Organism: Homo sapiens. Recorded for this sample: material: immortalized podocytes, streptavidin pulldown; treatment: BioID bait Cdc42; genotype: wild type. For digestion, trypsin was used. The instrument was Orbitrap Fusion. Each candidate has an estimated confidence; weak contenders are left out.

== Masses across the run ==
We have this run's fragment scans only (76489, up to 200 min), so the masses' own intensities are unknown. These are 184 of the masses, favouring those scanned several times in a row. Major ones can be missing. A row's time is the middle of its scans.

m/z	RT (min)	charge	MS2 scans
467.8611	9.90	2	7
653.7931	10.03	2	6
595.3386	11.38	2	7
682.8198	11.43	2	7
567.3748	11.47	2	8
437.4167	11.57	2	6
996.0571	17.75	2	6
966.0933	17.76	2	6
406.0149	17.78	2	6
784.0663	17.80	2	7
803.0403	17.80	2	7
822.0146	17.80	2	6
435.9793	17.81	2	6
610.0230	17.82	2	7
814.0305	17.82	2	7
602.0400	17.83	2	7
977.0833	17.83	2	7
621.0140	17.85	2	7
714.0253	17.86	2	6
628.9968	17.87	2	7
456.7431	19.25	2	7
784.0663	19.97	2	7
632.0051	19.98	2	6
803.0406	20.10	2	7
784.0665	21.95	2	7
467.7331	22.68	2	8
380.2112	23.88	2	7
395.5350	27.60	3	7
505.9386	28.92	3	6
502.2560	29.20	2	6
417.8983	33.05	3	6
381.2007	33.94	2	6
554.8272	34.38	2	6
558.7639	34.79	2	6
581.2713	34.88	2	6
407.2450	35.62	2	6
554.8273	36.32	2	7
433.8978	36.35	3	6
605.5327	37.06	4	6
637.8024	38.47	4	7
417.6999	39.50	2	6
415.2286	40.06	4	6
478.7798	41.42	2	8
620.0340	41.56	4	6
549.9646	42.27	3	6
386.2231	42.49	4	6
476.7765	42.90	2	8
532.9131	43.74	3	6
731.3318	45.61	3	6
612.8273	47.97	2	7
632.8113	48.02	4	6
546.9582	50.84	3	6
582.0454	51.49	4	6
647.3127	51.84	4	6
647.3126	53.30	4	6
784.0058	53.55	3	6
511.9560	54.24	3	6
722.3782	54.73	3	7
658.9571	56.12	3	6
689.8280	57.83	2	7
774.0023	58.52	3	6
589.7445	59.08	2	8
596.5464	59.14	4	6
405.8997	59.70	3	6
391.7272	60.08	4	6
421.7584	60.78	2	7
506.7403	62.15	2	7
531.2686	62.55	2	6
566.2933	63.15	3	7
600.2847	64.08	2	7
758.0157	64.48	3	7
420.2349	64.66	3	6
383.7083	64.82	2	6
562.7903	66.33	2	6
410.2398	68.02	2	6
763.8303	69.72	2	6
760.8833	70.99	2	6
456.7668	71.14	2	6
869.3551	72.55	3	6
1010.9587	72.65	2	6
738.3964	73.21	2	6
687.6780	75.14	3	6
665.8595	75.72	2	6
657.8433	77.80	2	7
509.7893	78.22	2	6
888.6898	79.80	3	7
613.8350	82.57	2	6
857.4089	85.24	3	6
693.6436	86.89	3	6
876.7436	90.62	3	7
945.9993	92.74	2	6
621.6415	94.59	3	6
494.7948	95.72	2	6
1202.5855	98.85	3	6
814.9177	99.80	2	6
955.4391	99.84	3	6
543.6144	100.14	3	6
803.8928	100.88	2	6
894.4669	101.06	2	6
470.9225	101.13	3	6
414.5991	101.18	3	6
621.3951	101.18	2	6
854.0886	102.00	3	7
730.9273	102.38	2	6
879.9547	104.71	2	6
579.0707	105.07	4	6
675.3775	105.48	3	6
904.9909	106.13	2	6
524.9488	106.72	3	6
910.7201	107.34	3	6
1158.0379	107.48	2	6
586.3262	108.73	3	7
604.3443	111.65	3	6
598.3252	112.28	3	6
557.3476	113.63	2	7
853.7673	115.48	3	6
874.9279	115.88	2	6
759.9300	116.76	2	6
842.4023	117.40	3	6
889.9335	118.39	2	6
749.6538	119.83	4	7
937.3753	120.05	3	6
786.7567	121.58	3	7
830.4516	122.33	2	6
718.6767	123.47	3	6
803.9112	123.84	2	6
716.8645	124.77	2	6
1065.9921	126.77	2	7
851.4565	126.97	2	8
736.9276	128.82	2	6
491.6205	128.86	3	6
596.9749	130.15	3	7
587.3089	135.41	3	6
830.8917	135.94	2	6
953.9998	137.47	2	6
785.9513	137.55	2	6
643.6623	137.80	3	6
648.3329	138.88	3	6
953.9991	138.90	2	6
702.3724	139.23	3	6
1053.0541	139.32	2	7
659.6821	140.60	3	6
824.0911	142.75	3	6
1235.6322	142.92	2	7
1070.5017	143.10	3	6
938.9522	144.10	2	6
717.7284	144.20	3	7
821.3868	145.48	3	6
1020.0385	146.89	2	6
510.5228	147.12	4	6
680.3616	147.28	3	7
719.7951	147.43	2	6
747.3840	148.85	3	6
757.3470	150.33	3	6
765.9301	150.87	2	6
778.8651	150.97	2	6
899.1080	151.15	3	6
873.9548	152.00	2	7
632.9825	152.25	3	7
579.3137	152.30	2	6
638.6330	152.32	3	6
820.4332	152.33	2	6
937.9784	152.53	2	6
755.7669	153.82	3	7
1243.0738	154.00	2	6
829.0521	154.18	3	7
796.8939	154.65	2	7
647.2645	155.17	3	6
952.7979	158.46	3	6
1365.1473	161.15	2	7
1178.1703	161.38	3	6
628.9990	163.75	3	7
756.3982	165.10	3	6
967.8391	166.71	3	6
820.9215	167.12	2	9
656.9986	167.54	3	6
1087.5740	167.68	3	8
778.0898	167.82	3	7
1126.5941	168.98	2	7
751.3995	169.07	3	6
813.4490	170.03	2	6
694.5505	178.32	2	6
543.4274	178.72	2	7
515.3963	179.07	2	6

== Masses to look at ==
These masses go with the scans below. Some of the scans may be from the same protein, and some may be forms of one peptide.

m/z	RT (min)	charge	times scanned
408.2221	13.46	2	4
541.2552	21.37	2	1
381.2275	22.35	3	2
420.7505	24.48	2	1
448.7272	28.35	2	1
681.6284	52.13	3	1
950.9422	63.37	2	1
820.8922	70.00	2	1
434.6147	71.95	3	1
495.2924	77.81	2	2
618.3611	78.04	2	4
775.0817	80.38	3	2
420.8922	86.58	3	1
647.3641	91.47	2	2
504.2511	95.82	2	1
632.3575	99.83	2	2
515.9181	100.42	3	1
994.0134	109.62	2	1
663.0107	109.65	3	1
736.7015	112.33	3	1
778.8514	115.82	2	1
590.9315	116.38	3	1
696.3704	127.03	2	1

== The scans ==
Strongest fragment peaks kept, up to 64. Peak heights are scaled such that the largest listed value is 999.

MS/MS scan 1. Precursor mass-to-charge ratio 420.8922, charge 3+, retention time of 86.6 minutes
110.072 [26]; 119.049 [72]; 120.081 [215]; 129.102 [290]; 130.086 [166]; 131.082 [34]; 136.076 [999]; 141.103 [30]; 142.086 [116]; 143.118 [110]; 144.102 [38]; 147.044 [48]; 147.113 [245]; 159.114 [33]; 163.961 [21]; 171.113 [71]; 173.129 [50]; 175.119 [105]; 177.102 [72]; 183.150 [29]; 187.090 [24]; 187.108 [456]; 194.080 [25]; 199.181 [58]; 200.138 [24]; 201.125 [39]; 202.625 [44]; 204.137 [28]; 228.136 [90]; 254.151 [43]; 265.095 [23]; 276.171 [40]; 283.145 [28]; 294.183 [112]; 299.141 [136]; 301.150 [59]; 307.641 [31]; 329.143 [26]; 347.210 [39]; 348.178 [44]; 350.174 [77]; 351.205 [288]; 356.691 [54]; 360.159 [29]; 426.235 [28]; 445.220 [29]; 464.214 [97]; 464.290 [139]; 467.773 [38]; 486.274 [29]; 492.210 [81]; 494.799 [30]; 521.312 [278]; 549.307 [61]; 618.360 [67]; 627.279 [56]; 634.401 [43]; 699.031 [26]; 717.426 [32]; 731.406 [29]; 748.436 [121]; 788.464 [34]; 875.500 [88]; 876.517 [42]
Annotated peaks:
120.081  imm. F
129.102  y1-H2O
130.086  y1-NH3
136.076  imm. Y
143.118  internal IG-CO
147.113  y1
171.113  internal IG
228.136  internal NI
276.171  y2-H2O
294.183  y2
299.141  a2
301.150  internal K[+58.0055]N
350.174  internal YK[+58.0055]
351.205  y3
464.214  internal YK[+58.0055]N
464.290  y4
467.773  y8^2
521.312  y5
549.307  y9^2
627.279  b4
634.401  y6
731.406  y7-NH3
748.436  y7
Proposed peptides:
1. YYK[+58.0055]NIGLGFK | 75%
2. anything else | 25%

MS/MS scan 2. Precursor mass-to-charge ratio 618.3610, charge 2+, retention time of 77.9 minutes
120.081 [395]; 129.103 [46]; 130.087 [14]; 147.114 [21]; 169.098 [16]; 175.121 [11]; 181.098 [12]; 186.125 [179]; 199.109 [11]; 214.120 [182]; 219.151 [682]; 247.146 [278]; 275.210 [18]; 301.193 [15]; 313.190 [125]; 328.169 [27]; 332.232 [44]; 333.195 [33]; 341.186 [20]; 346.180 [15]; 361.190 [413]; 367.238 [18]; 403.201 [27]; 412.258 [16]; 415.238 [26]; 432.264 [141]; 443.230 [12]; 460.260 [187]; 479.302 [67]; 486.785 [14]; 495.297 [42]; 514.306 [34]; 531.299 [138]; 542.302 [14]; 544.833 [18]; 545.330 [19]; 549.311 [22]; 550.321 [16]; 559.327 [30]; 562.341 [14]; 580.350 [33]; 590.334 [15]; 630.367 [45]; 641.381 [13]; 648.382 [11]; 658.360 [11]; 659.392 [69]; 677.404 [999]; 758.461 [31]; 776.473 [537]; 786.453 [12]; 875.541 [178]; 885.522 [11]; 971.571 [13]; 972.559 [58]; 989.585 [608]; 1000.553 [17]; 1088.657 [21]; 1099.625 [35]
Annotated peaks:
120.081  imm. F
129.103  y1-H2O
130.087  y1-NH3
147.114  y1
181.098  internal PT-H2O
186.125  internal GK
199.109  internal PT
214.120  internal VN
219.151  a2
247.146  b2
275.210  y2
313.190  internal VNV
328.169  internal PTF-H2O
332.232  y3
333.195  a3
346.180  internal PTF
361.190  b3
403.201  internal PTFG
412.258  internal VNVV
432.264  a4
443.230  b4-NH3
460.260  b4
479.302  y4
486.785  y9-NH3^2
495.297  y9^2
531.299  internal PTFGK
542.302  b5-NH3
544.833  y10^2
545.330  y10^2+i
559.327  b5
562.341  y5-H2O
580.350  y5
659.392  y6-H2O
677.404  y6
758.461  y7-H2O
776.473  y7
875.541  y8
971.571  y9-H2O
972.559  y9-NH3
989.585  y9
1088.657  y10
Proposed peptides:
1. FVNVVPTFGKK | 99%

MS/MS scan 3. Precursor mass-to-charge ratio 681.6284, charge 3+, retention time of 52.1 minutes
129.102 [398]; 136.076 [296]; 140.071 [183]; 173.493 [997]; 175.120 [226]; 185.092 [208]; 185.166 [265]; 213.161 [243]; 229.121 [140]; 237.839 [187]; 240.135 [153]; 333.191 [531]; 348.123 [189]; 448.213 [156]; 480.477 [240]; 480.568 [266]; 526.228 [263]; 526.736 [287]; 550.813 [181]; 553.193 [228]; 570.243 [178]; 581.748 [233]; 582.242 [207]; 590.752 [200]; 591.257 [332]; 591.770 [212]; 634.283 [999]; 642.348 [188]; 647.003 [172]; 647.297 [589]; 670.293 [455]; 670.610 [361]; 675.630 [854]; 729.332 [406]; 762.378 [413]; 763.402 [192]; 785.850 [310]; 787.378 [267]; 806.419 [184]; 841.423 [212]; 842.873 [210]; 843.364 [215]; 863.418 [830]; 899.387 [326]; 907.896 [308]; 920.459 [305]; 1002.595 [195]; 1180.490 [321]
Annotated peaks:
136.076  imm. Y
175.120  y1
333.191  y3
448.213  y4
526.228  y9^2
581.748  y10-H2O^2
582.242  y10-NH3^2
590.752  y10^2
634.283  y6
647.297  y11^2
675.630  precursor-H2O^3
762.378  y7
785.850  y13^2
842.873  y14^2
1180.490  y10
Proposed peptides:
1. QTENNYLEC[+58.0055]QKGEDTGR | 99%

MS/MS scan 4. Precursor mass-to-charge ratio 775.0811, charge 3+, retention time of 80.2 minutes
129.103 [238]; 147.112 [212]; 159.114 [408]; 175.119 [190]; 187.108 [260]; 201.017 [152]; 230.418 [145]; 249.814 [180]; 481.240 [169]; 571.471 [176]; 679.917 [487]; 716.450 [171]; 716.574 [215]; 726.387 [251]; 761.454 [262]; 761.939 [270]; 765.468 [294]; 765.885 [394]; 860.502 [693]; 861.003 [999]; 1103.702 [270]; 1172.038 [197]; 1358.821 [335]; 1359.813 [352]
Annotated peaks:
159.114  a2
175.119  y1
187.108  b2
679.917  y13^2
761.454  y14^2
765.468  y7
860.502  y16^2
861.003  y16^2+i
1103.702  y10
1358.821  y13
Proposed peptides:
1. SVSSENPTYPSAPLKPVTVPPR | 90%

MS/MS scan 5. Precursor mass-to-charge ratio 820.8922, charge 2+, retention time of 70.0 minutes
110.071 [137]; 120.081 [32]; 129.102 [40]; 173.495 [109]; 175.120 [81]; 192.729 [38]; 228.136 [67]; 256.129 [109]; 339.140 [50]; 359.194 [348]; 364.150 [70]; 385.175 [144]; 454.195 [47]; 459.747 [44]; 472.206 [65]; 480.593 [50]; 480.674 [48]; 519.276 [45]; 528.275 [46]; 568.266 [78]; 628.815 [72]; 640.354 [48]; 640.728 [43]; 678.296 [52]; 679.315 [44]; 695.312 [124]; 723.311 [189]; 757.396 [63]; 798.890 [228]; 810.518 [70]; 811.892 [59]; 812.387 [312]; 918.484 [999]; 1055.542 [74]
Annotated peaks:
110.071  imm. H
120.081  imm. F
175.120  y1
228.136  a2
256.129  b2
385.175  b3
454.195  b4-H2O
459.747  y9^2
472.206  b4
519.276  y10-H2O^2
528.275  y10^2
628.815  y12^2
695.312  a6
723.311  b6
811.892  precursor-H2O^2
812.387  precursor-NH3^2
918.484  y9
1055.542  y10
Proposed peptides:
1. [+27.9949]-NLESNHPGQTGGFVR | 35%
2. anything else | 65%

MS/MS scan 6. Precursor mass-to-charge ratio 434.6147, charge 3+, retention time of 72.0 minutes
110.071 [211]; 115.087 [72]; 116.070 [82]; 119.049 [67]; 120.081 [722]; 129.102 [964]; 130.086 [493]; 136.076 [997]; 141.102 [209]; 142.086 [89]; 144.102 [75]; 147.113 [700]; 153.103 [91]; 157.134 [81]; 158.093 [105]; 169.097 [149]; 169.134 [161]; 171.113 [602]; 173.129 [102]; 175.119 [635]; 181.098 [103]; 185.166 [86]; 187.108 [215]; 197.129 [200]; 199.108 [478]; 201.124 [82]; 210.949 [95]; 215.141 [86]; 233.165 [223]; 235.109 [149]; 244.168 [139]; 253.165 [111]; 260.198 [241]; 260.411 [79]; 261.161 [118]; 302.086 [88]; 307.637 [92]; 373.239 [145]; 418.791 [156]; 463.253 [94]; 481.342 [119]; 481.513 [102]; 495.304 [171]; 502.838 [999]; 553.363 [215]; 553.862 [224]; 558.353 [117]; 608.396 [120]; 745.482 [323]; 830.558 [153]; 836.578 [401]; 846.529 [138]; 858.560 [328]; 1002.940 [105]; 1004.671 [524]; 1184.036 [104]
Annotated peaks:
129.102  y1-H2O
130.086  y1-NH3
147.113  y1
169.134  a2
197.129  b2
260.198  y2
418.791  y7^2
502.838  y9^2
553.363  y10^2
553.862  y10^2+i
836.578  y7
1004.671  y9
Proposed peptides:
1. VPTPAPRPLLLK | 90%

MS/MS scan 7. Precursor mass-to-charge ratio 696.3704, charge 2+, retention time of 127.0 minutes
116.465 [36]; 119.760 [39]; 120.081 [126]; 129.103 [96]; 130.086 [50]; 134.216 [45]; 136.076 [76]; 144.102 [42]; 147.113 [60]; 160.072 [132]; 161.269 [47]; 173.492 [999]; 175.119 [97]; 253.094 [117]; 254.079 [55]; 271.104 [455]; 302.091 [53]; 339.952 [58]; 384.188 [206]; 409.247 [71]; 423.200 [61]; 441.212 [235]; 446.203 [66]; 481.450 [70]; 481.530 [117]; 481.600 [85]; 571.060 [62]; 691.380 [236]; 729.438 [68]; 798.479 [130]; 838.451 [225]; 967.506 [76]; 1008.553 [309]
Annotated peaks:
120.081  imm. F
129.103  y1-H2O
130.086  y1-NH3
136.076  imm. Y
147.113  y1
253.094  b2-H2O
254.079  b2-NH3
271.104  b2
384.188  b3
409.247  y3
423.200  b4-H2O
441.212  b4
446.203  internal PANY
691.380  y6
838.451  y7
1008.553  y9
Proposed peptides:
1. [+27.9949]-NQIGIFPANYVK | 85%
2. anything else | 15%

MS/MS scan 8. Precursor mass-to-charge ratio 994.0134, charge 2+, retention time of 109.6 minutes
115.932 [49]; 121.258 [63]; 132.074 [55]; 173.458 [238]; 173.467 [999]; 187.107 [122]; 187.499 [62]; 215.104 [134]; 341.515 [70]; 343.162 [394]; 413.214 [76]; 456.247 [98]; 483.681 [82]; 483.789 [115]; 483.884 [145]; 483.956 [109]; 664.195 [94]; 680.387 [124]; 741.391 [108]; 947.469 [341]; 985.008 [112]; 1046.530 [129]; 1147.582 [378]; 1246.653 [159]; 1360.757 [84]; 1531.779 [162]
Annotated peaks:
187.107  a2
215.104  b2
343.162  b3
456.247  b4
947.469  y8
985.008  precursor-H2O^2
1046.530  y9
1147.582  y10
1246.653  y11
1531.779  y14
Proposed peptides:
1. DVQIGDIVTVGEC[+58.0055]RPLSK | 90%

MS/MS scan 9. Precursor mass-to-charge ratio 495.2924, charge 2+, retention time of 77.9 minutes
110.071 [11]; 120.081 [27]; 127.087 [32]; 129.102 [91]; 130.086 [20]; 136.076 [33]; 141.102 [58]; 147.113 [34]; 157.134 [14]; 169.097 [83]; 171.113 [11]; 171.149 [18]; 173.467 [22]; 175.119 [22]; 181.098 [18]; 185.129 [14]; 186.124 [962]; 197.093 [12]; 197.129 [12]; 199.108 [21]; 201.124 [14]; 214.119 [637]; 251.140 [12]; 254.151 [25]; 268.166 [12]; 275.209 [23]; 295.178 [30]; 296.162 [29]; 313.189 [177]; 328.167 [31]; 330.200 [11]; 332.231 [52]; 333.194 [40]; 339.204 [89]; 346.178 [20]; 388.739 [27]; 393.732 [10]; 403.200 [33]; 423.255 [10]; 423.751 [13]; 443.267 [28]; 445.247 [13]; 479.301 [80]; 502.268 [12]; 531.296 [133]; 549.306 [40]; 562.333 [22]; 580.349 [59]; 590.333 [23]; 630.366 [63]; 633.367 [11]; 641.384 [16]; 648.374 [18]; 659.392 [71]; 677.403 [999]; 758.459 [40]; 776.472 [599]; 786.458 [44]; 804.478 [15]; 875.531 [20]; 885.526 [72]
Against scan 2, this peptide measures about 246.14 Da lighter. Shared peaks include that scan's y1, y2, y3, y4, y5, y6, y7 and y8. Shifted by that mass: that scan's b4 to 214.119 (b2 here), b5 to 313.189 (b3 here).
Annotated peaks:
120.081  imm. F
129.102  y1-H2O
130.086  y1-NH3
147.113  y1
171.113  internal PT-CO
181.098  internal PT-H2O
186.124  a2
197.093  b2-NH3
197.129  internal VP
199.108  internal PT
214.119  b2
275.209  y2
295.178  b3-H2O
296.162  b3-NH3
313.189  b3
328.167  internal PTF-H2O
330.200  y6-H2O^2
332.231  y3
333.194  internal FGK
339.204  y6^2
346.178  internal PTF
388.739  y7^2
403.200  internal PTFG
445.247  internal VPTF
479.301  y4
531.296  internal PTFGK
562.333  y5-H2O
580.349  y5
659.392  y6-H2O
677.403  y6
758.459  y7-H2O
776.472  y7
875.531  y8
Proposed peptides:
1. NVVPTFGKK | 99%

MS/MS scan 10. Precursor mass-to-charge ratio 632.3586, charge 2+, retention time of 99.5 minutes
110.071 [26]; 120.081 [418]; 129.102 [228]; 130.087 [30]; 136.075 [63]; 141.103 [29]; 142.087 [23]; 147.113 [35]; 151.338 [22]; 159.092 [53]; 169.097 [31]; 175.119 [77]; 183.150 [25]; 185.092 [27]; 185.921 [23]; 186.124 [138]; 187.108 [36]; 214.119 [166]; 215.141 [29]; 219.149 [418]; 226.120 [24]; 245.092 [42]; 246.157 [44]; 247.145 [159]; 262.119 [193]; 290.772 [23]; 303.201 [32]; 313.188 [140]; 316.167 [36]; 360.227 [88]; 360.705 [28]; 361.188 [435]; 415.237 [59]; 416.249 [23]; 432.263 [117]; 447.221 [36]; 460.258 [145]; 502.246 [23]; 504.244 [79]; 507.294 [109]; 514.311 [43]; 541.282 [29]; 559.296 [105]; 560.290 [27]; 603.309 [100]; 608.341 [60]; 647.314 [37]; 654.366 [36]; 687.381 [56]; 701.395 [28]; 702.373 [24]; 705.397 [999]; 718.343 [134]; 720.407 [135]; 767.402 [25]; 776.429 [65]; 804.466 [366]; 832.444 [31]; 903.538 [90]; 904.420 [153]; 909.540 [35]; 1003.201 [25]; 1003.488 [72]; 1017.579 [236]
Relative to scan 2, this peptide measures about 28.00 Da heavier. Recurring here: that scan's b2, b3, b4 and y1. Moved by the same mass: scan 2's y2 to 303.201, y3 to 360.227, y4 to 507.294, y5 to 608.341, y6 to 705.397.
Annotated peaks:
120.081  imm. F
129.102  y1-H2O
130.087  y1-NH3
147.113  y1
186.124  internal VN-CO
214.119  internal VN
219.149  a2
247.145  b2
303.201  y2
313.188  internal VNV
360.227  y3
361.188  b3
432.263  a4
460.258  b4
507.294  y4
608.341  y5
687.381  y6-H2O
705.397  y6
804.466  y7
903.538  y8
1017.579  y9
Proposed peptides:
1. FVNVVPTFGK[+27.9949]K | 90%

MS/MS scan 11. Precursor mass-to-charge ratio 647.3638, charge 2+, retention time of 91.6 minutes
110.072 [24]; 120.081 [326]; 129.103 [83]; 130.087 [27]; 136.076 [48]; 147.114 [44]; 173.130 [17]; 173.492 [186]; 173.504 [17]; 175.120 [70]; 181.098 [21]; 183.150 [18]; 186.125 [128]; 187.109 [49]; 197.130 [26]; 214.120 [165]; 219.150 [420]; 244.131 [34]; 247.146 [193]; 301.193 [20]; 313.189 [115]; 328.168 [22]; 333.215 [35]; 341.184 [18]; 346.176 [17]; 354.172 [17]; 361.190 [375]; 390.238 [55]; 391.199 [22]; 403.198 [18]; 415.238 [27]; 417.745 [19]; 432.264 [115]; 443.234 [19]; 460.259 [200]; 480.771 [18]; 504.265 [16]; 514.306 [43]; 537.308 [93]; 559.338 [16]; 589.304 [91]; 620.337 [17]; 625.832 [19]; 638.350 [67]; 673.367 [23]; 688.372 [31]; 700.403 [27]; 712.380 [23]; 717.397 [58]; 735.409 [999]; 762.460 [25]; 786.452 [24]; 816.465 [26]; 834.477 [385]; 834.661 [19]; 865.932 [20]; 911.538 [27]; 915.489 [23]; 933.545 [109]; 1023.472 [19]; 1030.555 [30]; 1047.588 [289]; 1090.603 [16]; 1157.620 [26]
Relative to scan 2, this peptide measures about 58.01 Da heavier. The peaks in common include scan 2's b2, b3, b4 and y1. Moved by the same mass: scan 2's y2 to 333.215, y3 to 390.238, y4 to 537.308, y5 to 638.350, y6 to 735.409.
Annotated peaks:
120.081  imm. F
129.103  y1-H2O
130.087  y1-NH3
147.114  y1
186.125  internal VN-CO
197.130  internal VP
214.120  internal VN
219.150  a2
244.131  internal GK[+58.0055]
247.146  b2
313.189  internal VNV
328.168  internal PTF-H2O
333.215  y2
346.176  internal PTF
361.190  b3
390.238  y3
391.199  internal FGK[+58.0055]
403.198  internal PTFG
417.745  y7^2
432.264  a4
443.234  b4-NH3
460.259  b4
537.308  y4
589.304  internal PTFGK[+58.0055]
638.350  y5
717.397  y6-H2O
735.409  y6
816.465  y7-H2O
834.477  y7
933.545  y8
1030.555  y9-NH3
1047.588  y9
Proposed peptides:
1. FVNVVPTFGK[+58.0055]K | 75%
2. anything else | 25%

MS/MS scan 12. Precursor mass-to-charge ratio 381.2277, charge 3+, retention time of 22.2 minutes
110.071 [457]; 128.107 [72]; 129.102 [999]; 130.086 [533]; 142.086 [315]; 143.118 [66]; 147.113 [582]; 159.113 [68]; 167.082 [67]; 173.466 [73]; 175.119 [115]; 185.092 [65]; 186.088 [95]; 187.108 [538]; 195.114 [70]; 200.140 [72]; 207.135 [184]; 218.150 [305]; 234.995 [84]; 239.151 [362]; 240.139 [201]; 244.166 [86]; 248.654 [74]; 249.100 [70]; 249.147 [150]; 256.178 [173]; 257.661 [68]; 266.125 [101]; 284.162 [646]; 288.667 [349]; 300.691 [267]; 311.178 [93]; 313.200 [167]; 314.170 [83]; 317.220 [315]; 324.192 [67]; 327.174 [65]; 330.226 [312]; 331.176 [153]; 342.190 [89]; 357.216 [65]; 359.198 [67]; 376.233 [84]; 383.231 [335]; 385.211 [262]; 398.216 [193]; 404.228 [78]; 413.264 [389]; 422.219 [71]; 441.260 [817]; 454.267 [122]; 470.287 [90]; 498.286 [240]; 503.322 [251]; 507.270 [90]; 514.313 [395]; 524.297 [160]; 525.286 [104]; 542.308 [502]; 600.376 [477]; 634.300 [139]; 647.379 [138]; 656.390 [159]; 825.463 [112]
Annotated peaks:
129.102  y1-H2O
130.086  y1-NH3
147.113  y1
159.113  y3^2
186.088  internal GQ
200.140  y2-H2O
218.150  y2
239.151  b2-NH3
256.178  b2
284.162  internal PK[+58.0055]
300.691  y5^2
311.178  b6-H2O^2
313.200  b3
317.220  y3
342.190  internal RGQ
357.216  internal K[+58.0055]VA
383.231  internal PK[+58.0055]V
385.211  internal TPK[+58.0055]
404.228  b7-H2O^2
413.264  a4
441.260  b4
454.267  internal PK[+58.0055]VA
498.286  b9^2
503.322  y4
514.313  a5
524.297  b5-H2O
525.286  b5-NH3
542.308  b5
600.376  y5
825.463  b7
Proposed peptides:
1. VRGQTPK[+58.0055]VAK | 75%
2. anything else | 25%

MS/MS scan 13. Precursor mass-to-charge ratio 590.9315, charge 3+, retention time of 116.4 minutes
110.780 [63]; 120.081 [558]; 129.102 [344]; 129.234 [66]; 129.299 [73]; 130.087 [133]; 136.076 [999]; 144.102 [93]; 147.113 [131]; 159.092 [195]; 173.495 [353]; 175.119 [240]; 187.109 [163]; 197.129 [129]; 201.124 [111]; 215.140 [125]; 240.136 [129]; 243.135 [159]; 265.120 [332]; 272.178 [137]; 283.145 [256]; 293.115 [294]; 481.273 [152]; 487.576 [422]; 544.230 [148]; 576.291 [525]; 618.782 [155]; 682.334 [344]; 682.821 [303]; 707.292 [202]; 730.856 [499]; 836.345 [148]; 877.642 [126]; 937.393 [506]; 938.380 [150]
Annotated peaks:
136.076  imm. Y
159.092  imm. W
175.119  y1
265.120  a2
293.115  b2
544.230  y4
618.782  y9^2
707.292  y5
836.345  y6
937.393  y7
Proposed peptides:
1. YEIEWITEYAC[+58.0055]HR | 99%

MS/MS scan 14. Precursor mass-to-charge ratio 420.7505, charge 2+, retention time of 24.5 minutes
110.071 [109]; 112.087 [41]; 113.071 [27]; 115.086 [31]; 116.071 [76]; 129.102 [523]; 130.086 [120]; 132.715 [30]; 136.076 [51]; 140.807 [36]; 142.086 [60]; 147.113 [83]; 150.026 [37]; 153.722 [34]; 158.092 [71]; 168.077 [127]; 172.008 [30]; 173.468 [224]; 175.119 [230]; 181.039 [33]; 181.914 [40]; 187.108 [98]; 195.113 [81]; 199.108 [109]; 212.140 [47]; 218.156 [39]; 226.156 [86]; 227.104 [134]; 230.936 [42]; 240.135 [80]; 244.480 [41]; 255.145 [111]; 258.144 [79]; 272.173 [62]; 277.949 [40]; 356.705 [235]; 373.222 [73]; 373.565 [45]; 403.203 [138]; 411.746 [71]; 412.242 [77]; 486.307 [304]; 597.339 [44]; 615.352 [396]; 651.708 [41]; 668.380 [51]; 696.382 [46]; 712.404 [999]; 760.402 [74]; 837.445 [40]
Annotated peaks:
112.087  imm. R-NH3
158.092  y1-NH3
175.119  y1
199.108  internal TP
226.156  b2
227.104  internal PE
255.145  y2-NH3
272.173  y2
356.705  y6^2
373.222  y3
411.746  precursor-H2O^2
412.242  precursor-NH3^2
486.307  y4
597.339  y5-H2O
615.352  y5
712.404  y6
Proposed peptides:
1. KPEITPR | 99%

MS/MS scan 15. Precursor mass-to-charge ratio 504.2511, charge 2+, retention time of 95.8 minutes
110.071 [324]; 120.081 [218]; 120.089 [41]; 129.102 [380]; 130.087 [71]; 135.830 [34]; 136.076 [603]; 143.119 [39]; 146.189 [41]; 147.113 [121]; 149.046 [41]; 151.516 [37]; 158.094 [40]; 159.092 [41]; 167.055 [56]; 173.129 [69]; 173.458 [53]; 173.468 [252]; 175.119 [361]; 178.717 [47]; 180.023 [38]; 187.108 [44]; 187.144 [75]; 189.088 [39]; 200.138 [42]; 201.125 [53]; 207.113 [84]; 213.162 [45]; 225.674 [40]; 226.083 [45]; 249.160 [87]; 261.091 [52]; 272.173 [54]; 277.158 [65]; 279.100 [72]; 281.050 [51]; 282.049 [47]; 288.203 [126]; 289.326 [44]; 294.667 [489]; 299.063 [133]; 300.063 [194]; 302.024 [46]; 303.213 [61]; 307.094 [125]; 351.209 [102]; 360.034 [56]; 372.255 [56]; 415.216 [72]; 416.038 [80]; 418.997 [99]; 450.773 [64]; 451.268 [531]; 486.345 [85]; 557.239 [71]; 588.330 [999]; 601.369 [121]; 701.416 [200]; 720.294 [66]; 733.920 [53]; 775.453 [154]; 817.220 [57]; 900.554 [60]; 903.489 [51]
Annotated peaks:
110.071  imm. H
136.076  imm. Y
158.094  y1-NH3
175.119  y1
249.160  internal YL-CO
277.158  internal YL
279.100  a2
288.203  y2
294.667  y4^2
307.094  b2
351.209  y5^2
451.268  y3
557.239  b4
588.330  y4
701.416  y5
720.294  b5
Proposed peptides:
1. [+27.9949]-DYLHYIR | 80%
2. anything else | 20%

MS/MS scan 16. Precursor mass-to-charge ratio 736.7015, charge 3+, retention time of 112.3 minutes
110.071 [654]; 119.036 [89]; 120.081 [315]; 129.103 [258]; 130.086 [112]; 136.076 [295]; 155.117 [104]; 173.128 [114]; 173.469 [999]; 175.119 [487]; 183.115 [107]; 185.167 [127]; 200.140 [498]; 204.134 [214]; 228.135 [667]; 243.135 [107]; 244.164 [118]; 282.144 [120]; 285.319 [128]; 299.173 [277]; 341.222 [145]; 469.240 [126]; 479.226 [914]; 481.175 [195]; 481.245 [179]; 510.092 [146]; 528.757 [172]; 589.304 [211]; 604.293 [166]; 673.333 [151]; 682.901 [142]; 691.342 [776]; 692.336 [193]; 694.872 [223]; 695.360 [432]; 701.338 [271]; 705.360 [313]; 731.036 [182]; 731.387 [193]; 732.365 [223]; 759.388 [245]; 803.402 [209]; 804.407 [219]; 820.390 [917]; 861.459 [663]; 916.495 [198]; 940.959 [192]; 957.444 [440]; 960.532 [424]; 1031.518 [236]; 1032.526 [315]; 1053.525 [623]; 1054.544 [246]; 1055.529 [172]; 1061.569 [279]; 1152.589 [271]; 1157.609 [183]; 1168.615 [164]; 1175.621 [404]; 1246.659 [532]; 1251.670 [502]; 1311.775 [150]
Annotated peaks:
110.071  imm. H
175.119  y1
479.226  y9^2
528.757  y10^2
604.293  y6
673.333  y7-H2O
691.342  y7
694.872  b12^2
695.360  b6-NH3
731.036  precursor-NH3^3
759.388  b13^2
820.390  y8
940.959  y17^2
957.444  y9
1053.525  b9
1152.589  b10
1251.670  b11
Proposed peptides:
1. [+27.9949]-SVIDLRPEDVVHESGSLGDR | 20%
2. S[+27.9949]VIDLRPEDVVHESGSLGDR | 15%
3. anything else | 65%
The site of the modification is ambiguous.

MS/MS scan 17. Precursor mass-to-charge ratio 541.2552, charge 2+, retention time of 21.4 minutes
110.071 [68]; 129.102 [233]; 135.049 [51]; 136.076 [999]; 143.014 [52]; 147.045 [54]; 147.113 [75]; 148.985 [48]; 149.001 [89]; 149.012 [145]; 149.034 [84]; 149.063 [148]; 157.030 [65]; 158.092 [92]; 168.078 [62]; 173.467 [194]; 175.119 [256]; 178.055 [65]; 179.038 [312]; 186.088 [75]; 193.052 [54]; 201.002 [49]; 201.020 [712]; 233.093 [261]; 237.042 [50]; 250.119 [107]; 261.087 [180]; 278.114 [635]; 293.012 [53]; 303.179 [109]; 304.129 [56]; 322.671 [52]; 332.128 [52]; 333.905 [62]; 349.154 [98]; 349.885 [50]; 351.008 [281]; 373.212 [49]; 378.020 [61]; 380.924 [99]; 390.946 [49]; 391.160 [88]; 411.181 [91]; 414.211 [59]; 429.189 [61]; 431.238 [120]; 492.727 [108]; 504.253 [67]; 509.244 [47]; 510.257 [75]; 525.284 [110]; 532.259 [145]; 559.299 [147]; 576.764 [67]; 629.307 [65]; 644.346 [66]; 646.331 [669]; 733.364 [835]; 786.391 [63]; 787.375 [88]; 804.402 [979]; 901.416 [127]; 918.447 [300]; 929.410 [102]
Annotated peaks:
136.076  imm. Y
158.092  y1-NH3
175.119  y1
186.088  internal NA
250.119  a2
261.087  b2-NH3
278.114  b2
303.179  y2
332.128  b3-NH3
349.154  b3
414.211  y3-NH3
431.238  y3
532.259  precursor-H2O^2
559.299  y4
629.307  y5-NH3
646.331  y5
733.364  y6
786.391  y7-H2O
787.375  y7-NH3
804.402  y7
901.416  y8-NH3
918.447  y8
Proposed peptides:
1. YNASSQQQR | 99%

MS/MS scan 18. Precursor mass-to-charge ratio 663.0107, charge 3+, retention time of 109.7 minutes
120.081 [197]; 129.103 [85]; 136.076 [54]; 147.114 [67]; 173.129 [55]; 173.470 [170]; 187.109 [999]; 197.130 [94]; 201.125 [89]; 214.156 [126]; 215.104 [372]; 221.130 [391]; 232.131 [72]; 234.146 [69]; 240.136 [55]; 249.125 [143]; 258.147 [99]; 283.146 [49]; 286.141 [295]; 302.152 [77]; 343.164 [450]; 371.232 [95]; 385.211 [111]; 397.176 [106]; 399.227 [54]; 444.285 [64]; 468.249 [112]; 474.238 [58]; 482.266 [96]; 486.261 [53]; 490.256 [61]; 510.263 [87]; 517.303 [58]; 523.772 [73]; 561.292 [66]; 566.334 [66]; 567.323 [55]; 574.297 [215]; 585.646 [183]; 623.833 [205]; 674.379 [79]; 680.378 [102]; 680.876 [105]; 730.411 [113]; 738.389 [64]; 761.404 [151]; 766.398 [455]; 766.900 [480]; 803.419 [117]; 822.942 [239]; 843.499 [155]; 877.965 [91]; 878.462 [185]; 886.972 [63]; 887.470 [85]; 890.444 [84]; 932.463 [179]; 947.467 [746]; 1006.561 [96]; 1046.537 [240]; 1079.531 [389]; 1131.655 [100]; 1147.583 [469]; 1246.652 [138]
Same neutral mass as scan 8, at another charge and at about the same time. The peaks in common include scan 8's b2, b3, y8, y9, y10 and y11.
Annotated peaks:
129.103  y1-H2O
147.114  y1
173.129  internal VT-CO
187.109  a2
201.125  internal VT
215.104  b2
234.146  y2
240.136  internal TVG-H2O
258.147  internal TVG
286.141  internal IGD
343.164  b3
385.211  internal GDIV
399.227  internal IGDI
444.285  y4
474.238  y8^2
523.772  y9^2
574.297  y10^2
623.833  y11^2
680.378  y12^2
680.876  y12^2+i
761.404  y6
766.398  y14^2
766.900  y14^2+i
822.942  y15^2
877.965  y16-H2O^2
878.462  y16-NH3^2
886.972  y16^2
887.470  y16^2+i
890.444  y7
947.467  y8
1046.537  y9
1147.583  y10
1246.652  y11
Proposed peptides:
1. DVQIGDIVTVGEC[+58.0055]RPLSK | 99%

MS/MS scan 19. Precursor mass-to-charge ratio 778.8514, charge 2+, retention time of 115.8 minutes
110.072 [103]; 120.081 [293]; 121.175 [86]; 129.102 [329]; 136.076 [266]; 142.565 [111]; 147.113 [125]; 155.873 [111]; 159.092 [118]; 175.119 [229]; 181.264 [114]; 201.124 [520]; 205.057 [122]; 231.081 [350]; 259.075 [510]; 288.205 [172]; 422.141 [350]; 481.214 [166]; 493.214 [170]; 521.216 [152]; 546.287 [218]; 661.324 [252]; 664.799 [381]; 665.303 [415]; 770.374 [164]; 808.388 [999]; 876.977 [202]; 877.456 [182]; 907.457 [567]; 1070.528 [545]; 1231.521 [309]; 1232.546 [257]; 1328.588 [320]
Annotated peaks:
120.081  imm. F
136.076  imm. Y
175.119  y1
201.124  a2
231.081  internal PC[+58.0055]-CO
259.075  internal PC[+58.0055]
288.205  y2
422.141  internal PC[+58.0055]Y
546.287  y4
661.324  y5
664.799  y10^2
665.303  y10^2+i
808.388  y6
907.457  y7
1070.528  y8
1231.521  y9
1328.588  y10
Proposed peptides:
1. EVPC[+58.0055]YVFDEELR | 99%

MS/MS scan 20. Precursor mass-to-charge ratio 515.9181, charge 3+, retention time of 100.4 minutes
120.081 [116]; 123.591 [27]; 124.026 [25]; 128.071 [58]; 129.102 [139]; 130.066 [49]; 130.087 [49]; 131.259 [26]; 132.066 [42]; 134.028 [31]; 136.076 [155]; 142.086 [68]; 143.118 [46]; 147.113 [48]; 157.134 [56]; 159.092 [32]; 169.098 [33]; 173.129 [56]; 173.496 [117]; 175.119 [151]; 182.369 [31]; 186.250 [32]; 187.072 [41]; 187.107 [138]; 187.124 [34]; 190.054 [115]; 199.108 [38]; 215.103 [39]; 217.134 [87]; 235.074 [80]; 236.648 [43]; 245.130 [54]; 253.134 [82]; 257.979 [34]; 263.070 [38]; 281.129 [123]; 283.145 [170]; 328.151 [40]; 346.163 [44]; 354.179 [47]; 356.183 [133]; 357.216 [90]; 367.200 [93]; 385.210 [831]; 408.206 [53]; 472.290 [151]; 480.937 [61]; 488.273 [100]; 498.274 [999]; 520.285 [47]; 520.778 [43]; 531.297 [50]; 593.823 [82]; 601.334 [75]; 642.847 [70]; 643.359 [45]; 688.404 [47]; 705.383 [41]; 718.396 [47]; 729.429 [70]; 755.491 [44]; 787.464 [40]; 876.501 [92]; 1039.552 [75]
Annotated peaks:
120.081  imm. F
134.028  a1
136.076  imm. Y
175.119  y1
235.074  a2
236.648  y4^2
263.070  b2
472.290  y4
520.285  y8^2
593.823  y9^2
601.334  y5
729.429  y6
876.501  y7
1039.552  y8
Proposed peptides:
1. C[+58.0055]TPFYFKEPSLR | 99%

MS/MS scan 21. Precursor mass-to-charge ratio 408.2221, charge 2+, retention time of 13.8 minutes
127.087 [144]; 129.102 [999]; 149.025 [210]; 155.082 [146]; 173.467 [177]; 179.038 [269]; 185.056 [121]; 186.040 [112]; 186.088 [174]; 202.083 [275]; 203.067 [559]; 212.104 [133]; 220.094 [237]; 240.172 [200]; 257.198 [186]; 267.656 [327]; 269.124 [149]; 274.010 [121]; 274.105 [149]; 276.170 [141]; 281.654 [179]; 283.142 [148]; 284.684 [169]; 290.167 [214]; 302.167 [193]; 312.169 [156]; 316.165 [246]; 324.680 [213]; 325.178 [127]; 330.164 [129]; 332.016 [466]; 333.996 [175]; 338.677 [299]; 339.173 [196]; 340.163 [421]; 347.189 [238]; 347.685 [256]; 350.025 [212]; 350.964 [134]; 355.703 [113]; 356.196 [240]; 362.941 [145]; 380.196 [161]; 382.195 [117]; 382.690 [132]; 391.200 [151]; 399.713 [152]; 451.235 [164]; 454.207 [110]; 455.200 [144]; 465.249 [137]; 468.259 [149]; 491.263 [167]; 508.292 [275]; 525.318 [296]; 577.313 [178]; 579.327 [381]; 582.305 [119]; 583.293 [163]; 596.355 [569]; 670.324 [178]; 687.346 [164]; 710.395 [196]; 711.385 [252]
Annotated peaks:
202.083  y2-H2O
203.067  y2-NH3
220.094  y2
240.172  b2-NH3
257.198  b2
269.124  internal GPN
274.105  y3-NH3
283.142  internal PNA
290.167  b6-NH3^2
340.163  internal GPNA
347.189  b7-NH3^2
355.703  b7^2
399.713  precursor-NH3^2
508.292  b5-NH3
525.318  b5
579.327  b6-NH3
596.355  b6
670.324  y7-NH3
687.346  y7
710.395  b7
Proposed peptides:
1. KKGPNANS | 99%

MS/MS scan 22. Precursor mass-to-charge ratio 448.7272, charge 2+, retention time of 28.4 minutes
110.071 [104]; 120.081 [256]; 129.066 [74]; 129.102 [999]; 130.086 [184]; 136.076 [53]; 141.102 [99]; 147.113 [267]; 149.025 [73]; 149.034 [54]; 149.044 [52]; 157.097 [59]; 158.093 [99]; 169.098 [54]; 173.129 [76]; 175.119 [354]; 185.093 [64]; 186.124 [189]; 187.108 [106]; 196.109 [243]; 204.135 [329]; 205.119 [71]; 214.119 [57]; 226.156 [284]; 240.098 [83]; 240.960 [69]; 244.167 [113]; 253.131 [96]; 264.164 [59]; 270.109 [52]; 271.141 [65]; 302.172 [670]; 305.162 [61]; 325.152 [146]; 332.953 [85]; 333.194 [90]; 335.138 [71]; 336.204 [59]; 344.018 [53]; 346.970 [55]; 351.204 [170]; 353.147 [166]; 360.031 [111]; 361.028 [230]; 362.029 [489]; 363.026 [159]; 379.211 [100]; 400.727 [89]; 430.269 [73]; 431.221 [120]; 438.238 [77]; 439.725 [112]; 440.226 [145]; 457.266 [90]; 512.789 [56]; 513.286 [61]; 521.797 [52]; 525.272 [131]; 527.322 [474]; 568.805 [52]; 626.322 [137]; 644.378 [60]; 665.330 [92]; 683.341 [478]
Annotated peaks:
129.102  y1-H2O
130.086  y1-NH3
136.076  imm. Y
147.113  y1
169.098  b2-NH3
186.124  b2
439.725  precursor-H2O^2
525.272  y4
Proposed peptides:
1. KGDANTYK | 90%

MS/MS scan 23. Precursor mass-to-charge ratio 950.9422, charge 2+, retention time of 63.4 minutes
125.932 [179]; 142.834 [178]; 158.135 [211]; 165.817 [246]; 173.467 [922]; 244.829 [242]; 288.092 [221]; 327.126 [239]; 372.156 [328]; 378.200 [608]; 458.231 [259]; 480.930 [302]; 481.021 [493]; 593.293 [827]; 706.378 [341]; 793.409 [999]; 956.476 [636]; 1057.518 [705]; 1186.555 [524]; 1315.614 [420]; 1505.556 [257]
Annotated peaks:
372.156  internal NEQ
378.200  y4
458.231  b4
593.293  y6
706.378  y7
793.409  y8
956.476  y9
1057.518  y10
1186.555  y11
1315.614  y12
Proposed peptides:
1. ITNEQEETYSLSQSSGK | 99%

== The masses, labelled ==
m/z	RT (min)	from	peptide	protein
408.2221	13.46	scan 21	KKGPNANS	FAU
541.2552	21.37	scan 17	YNASSQQQR	ARHGAP12
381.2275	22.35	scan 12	VRGQTPK[+58.0055]VAK (uncertain)	FAU, if the peptide is right
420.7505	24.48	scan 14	KPEITPR	SH3D19
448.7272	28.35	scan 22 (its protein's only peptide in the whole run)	KGDANTYK	KBTBD4 (rests on one peptide)
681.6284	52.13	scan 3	QTENNYLEC[+58.0055]QKGEDTGR	SH3D19
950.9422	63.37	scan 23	ITNEQEETYSLSQSSGK	SGO2
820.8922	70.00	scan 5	[+27.9949]-NLESNHPGQTGGFVR (only a guess)	SH3D19, if the peptide is right
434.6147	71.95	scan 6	VPTPAPRPLLLK	SH3D19
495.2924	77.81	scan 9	NVVPTFGKK	FAU
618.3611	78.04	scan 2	FVNVVPTFGKK	FAU
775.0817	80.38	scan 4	SVSSENPTYPSAPLKPVTVPPR	SH3D19
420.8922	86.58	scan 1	YYK[+58.0055]NIGLGFK (uncertain)	RPS11, if the peptide is right
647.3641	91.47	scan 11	FVNVVPTFGK[+58.0055]K (uncertain)	FAU, if the peptide is right
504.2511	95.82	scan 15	[+27.9949]-DYLHYIR (uncertain)	RPS11, if the peptide is right
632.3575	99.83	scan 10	FVNVVPTFGK[+27.9949]K	FAU
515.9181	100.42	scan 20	C[+58.0055]TPFYFKEPSLR	SGO2
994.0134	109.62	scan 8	DVQIGDIVTVGEC[+58.0055]RPLSK	RPS11
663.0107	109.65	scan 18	DVQIGDIVTVGEC[+58.0055]RPLSK	RPS11
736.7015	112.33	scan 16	[+27.9949]-SVIDLRPEDVVHESGSLGDR (only a guess)	SYTL4, if the peptide is right
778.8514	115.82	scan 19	EVPC[+58.0055]YVFDEELR	IGF2R
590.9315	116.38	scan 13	YEIEWITEYAC[+58.0055]HR	IGF2R
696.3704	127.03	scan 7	[+27.9949]-NQIGIFPANYVK	SH3D19

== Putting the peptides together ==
- Scans 2, 9, 10 and 21: 3 peptides of Ubiquitin-like FUBI-ribosomal protein eS30 fusion protein (FAU, P62861). These scans cover residues 116-133 of its 133 residues. Scans 11 and 12 may belong here too.
- Scans 3, 4, 6, 7 and 14: 5 peptides of SH3 domain-containing protein 19 (SH3D19, Q5HYK7). These scans cover residues 34-40, 135-146, 148-169, 447-463 and 539-550 of its 790 residues. Scan 5 may belong here too.
- Scans 13 and 19: 2 peptides of Cation-independent mannose-6-phosphate receptor (IGF2R, P11717). These scans cover residues 171-182 and 308-320 of its 2491 residues.
- Scans 20 and 23: 2 peptides of Shugoshin 2 (SGO2, Q562F6). These scans cover residues 496-512 and 1249-1260 of its 1265 residues.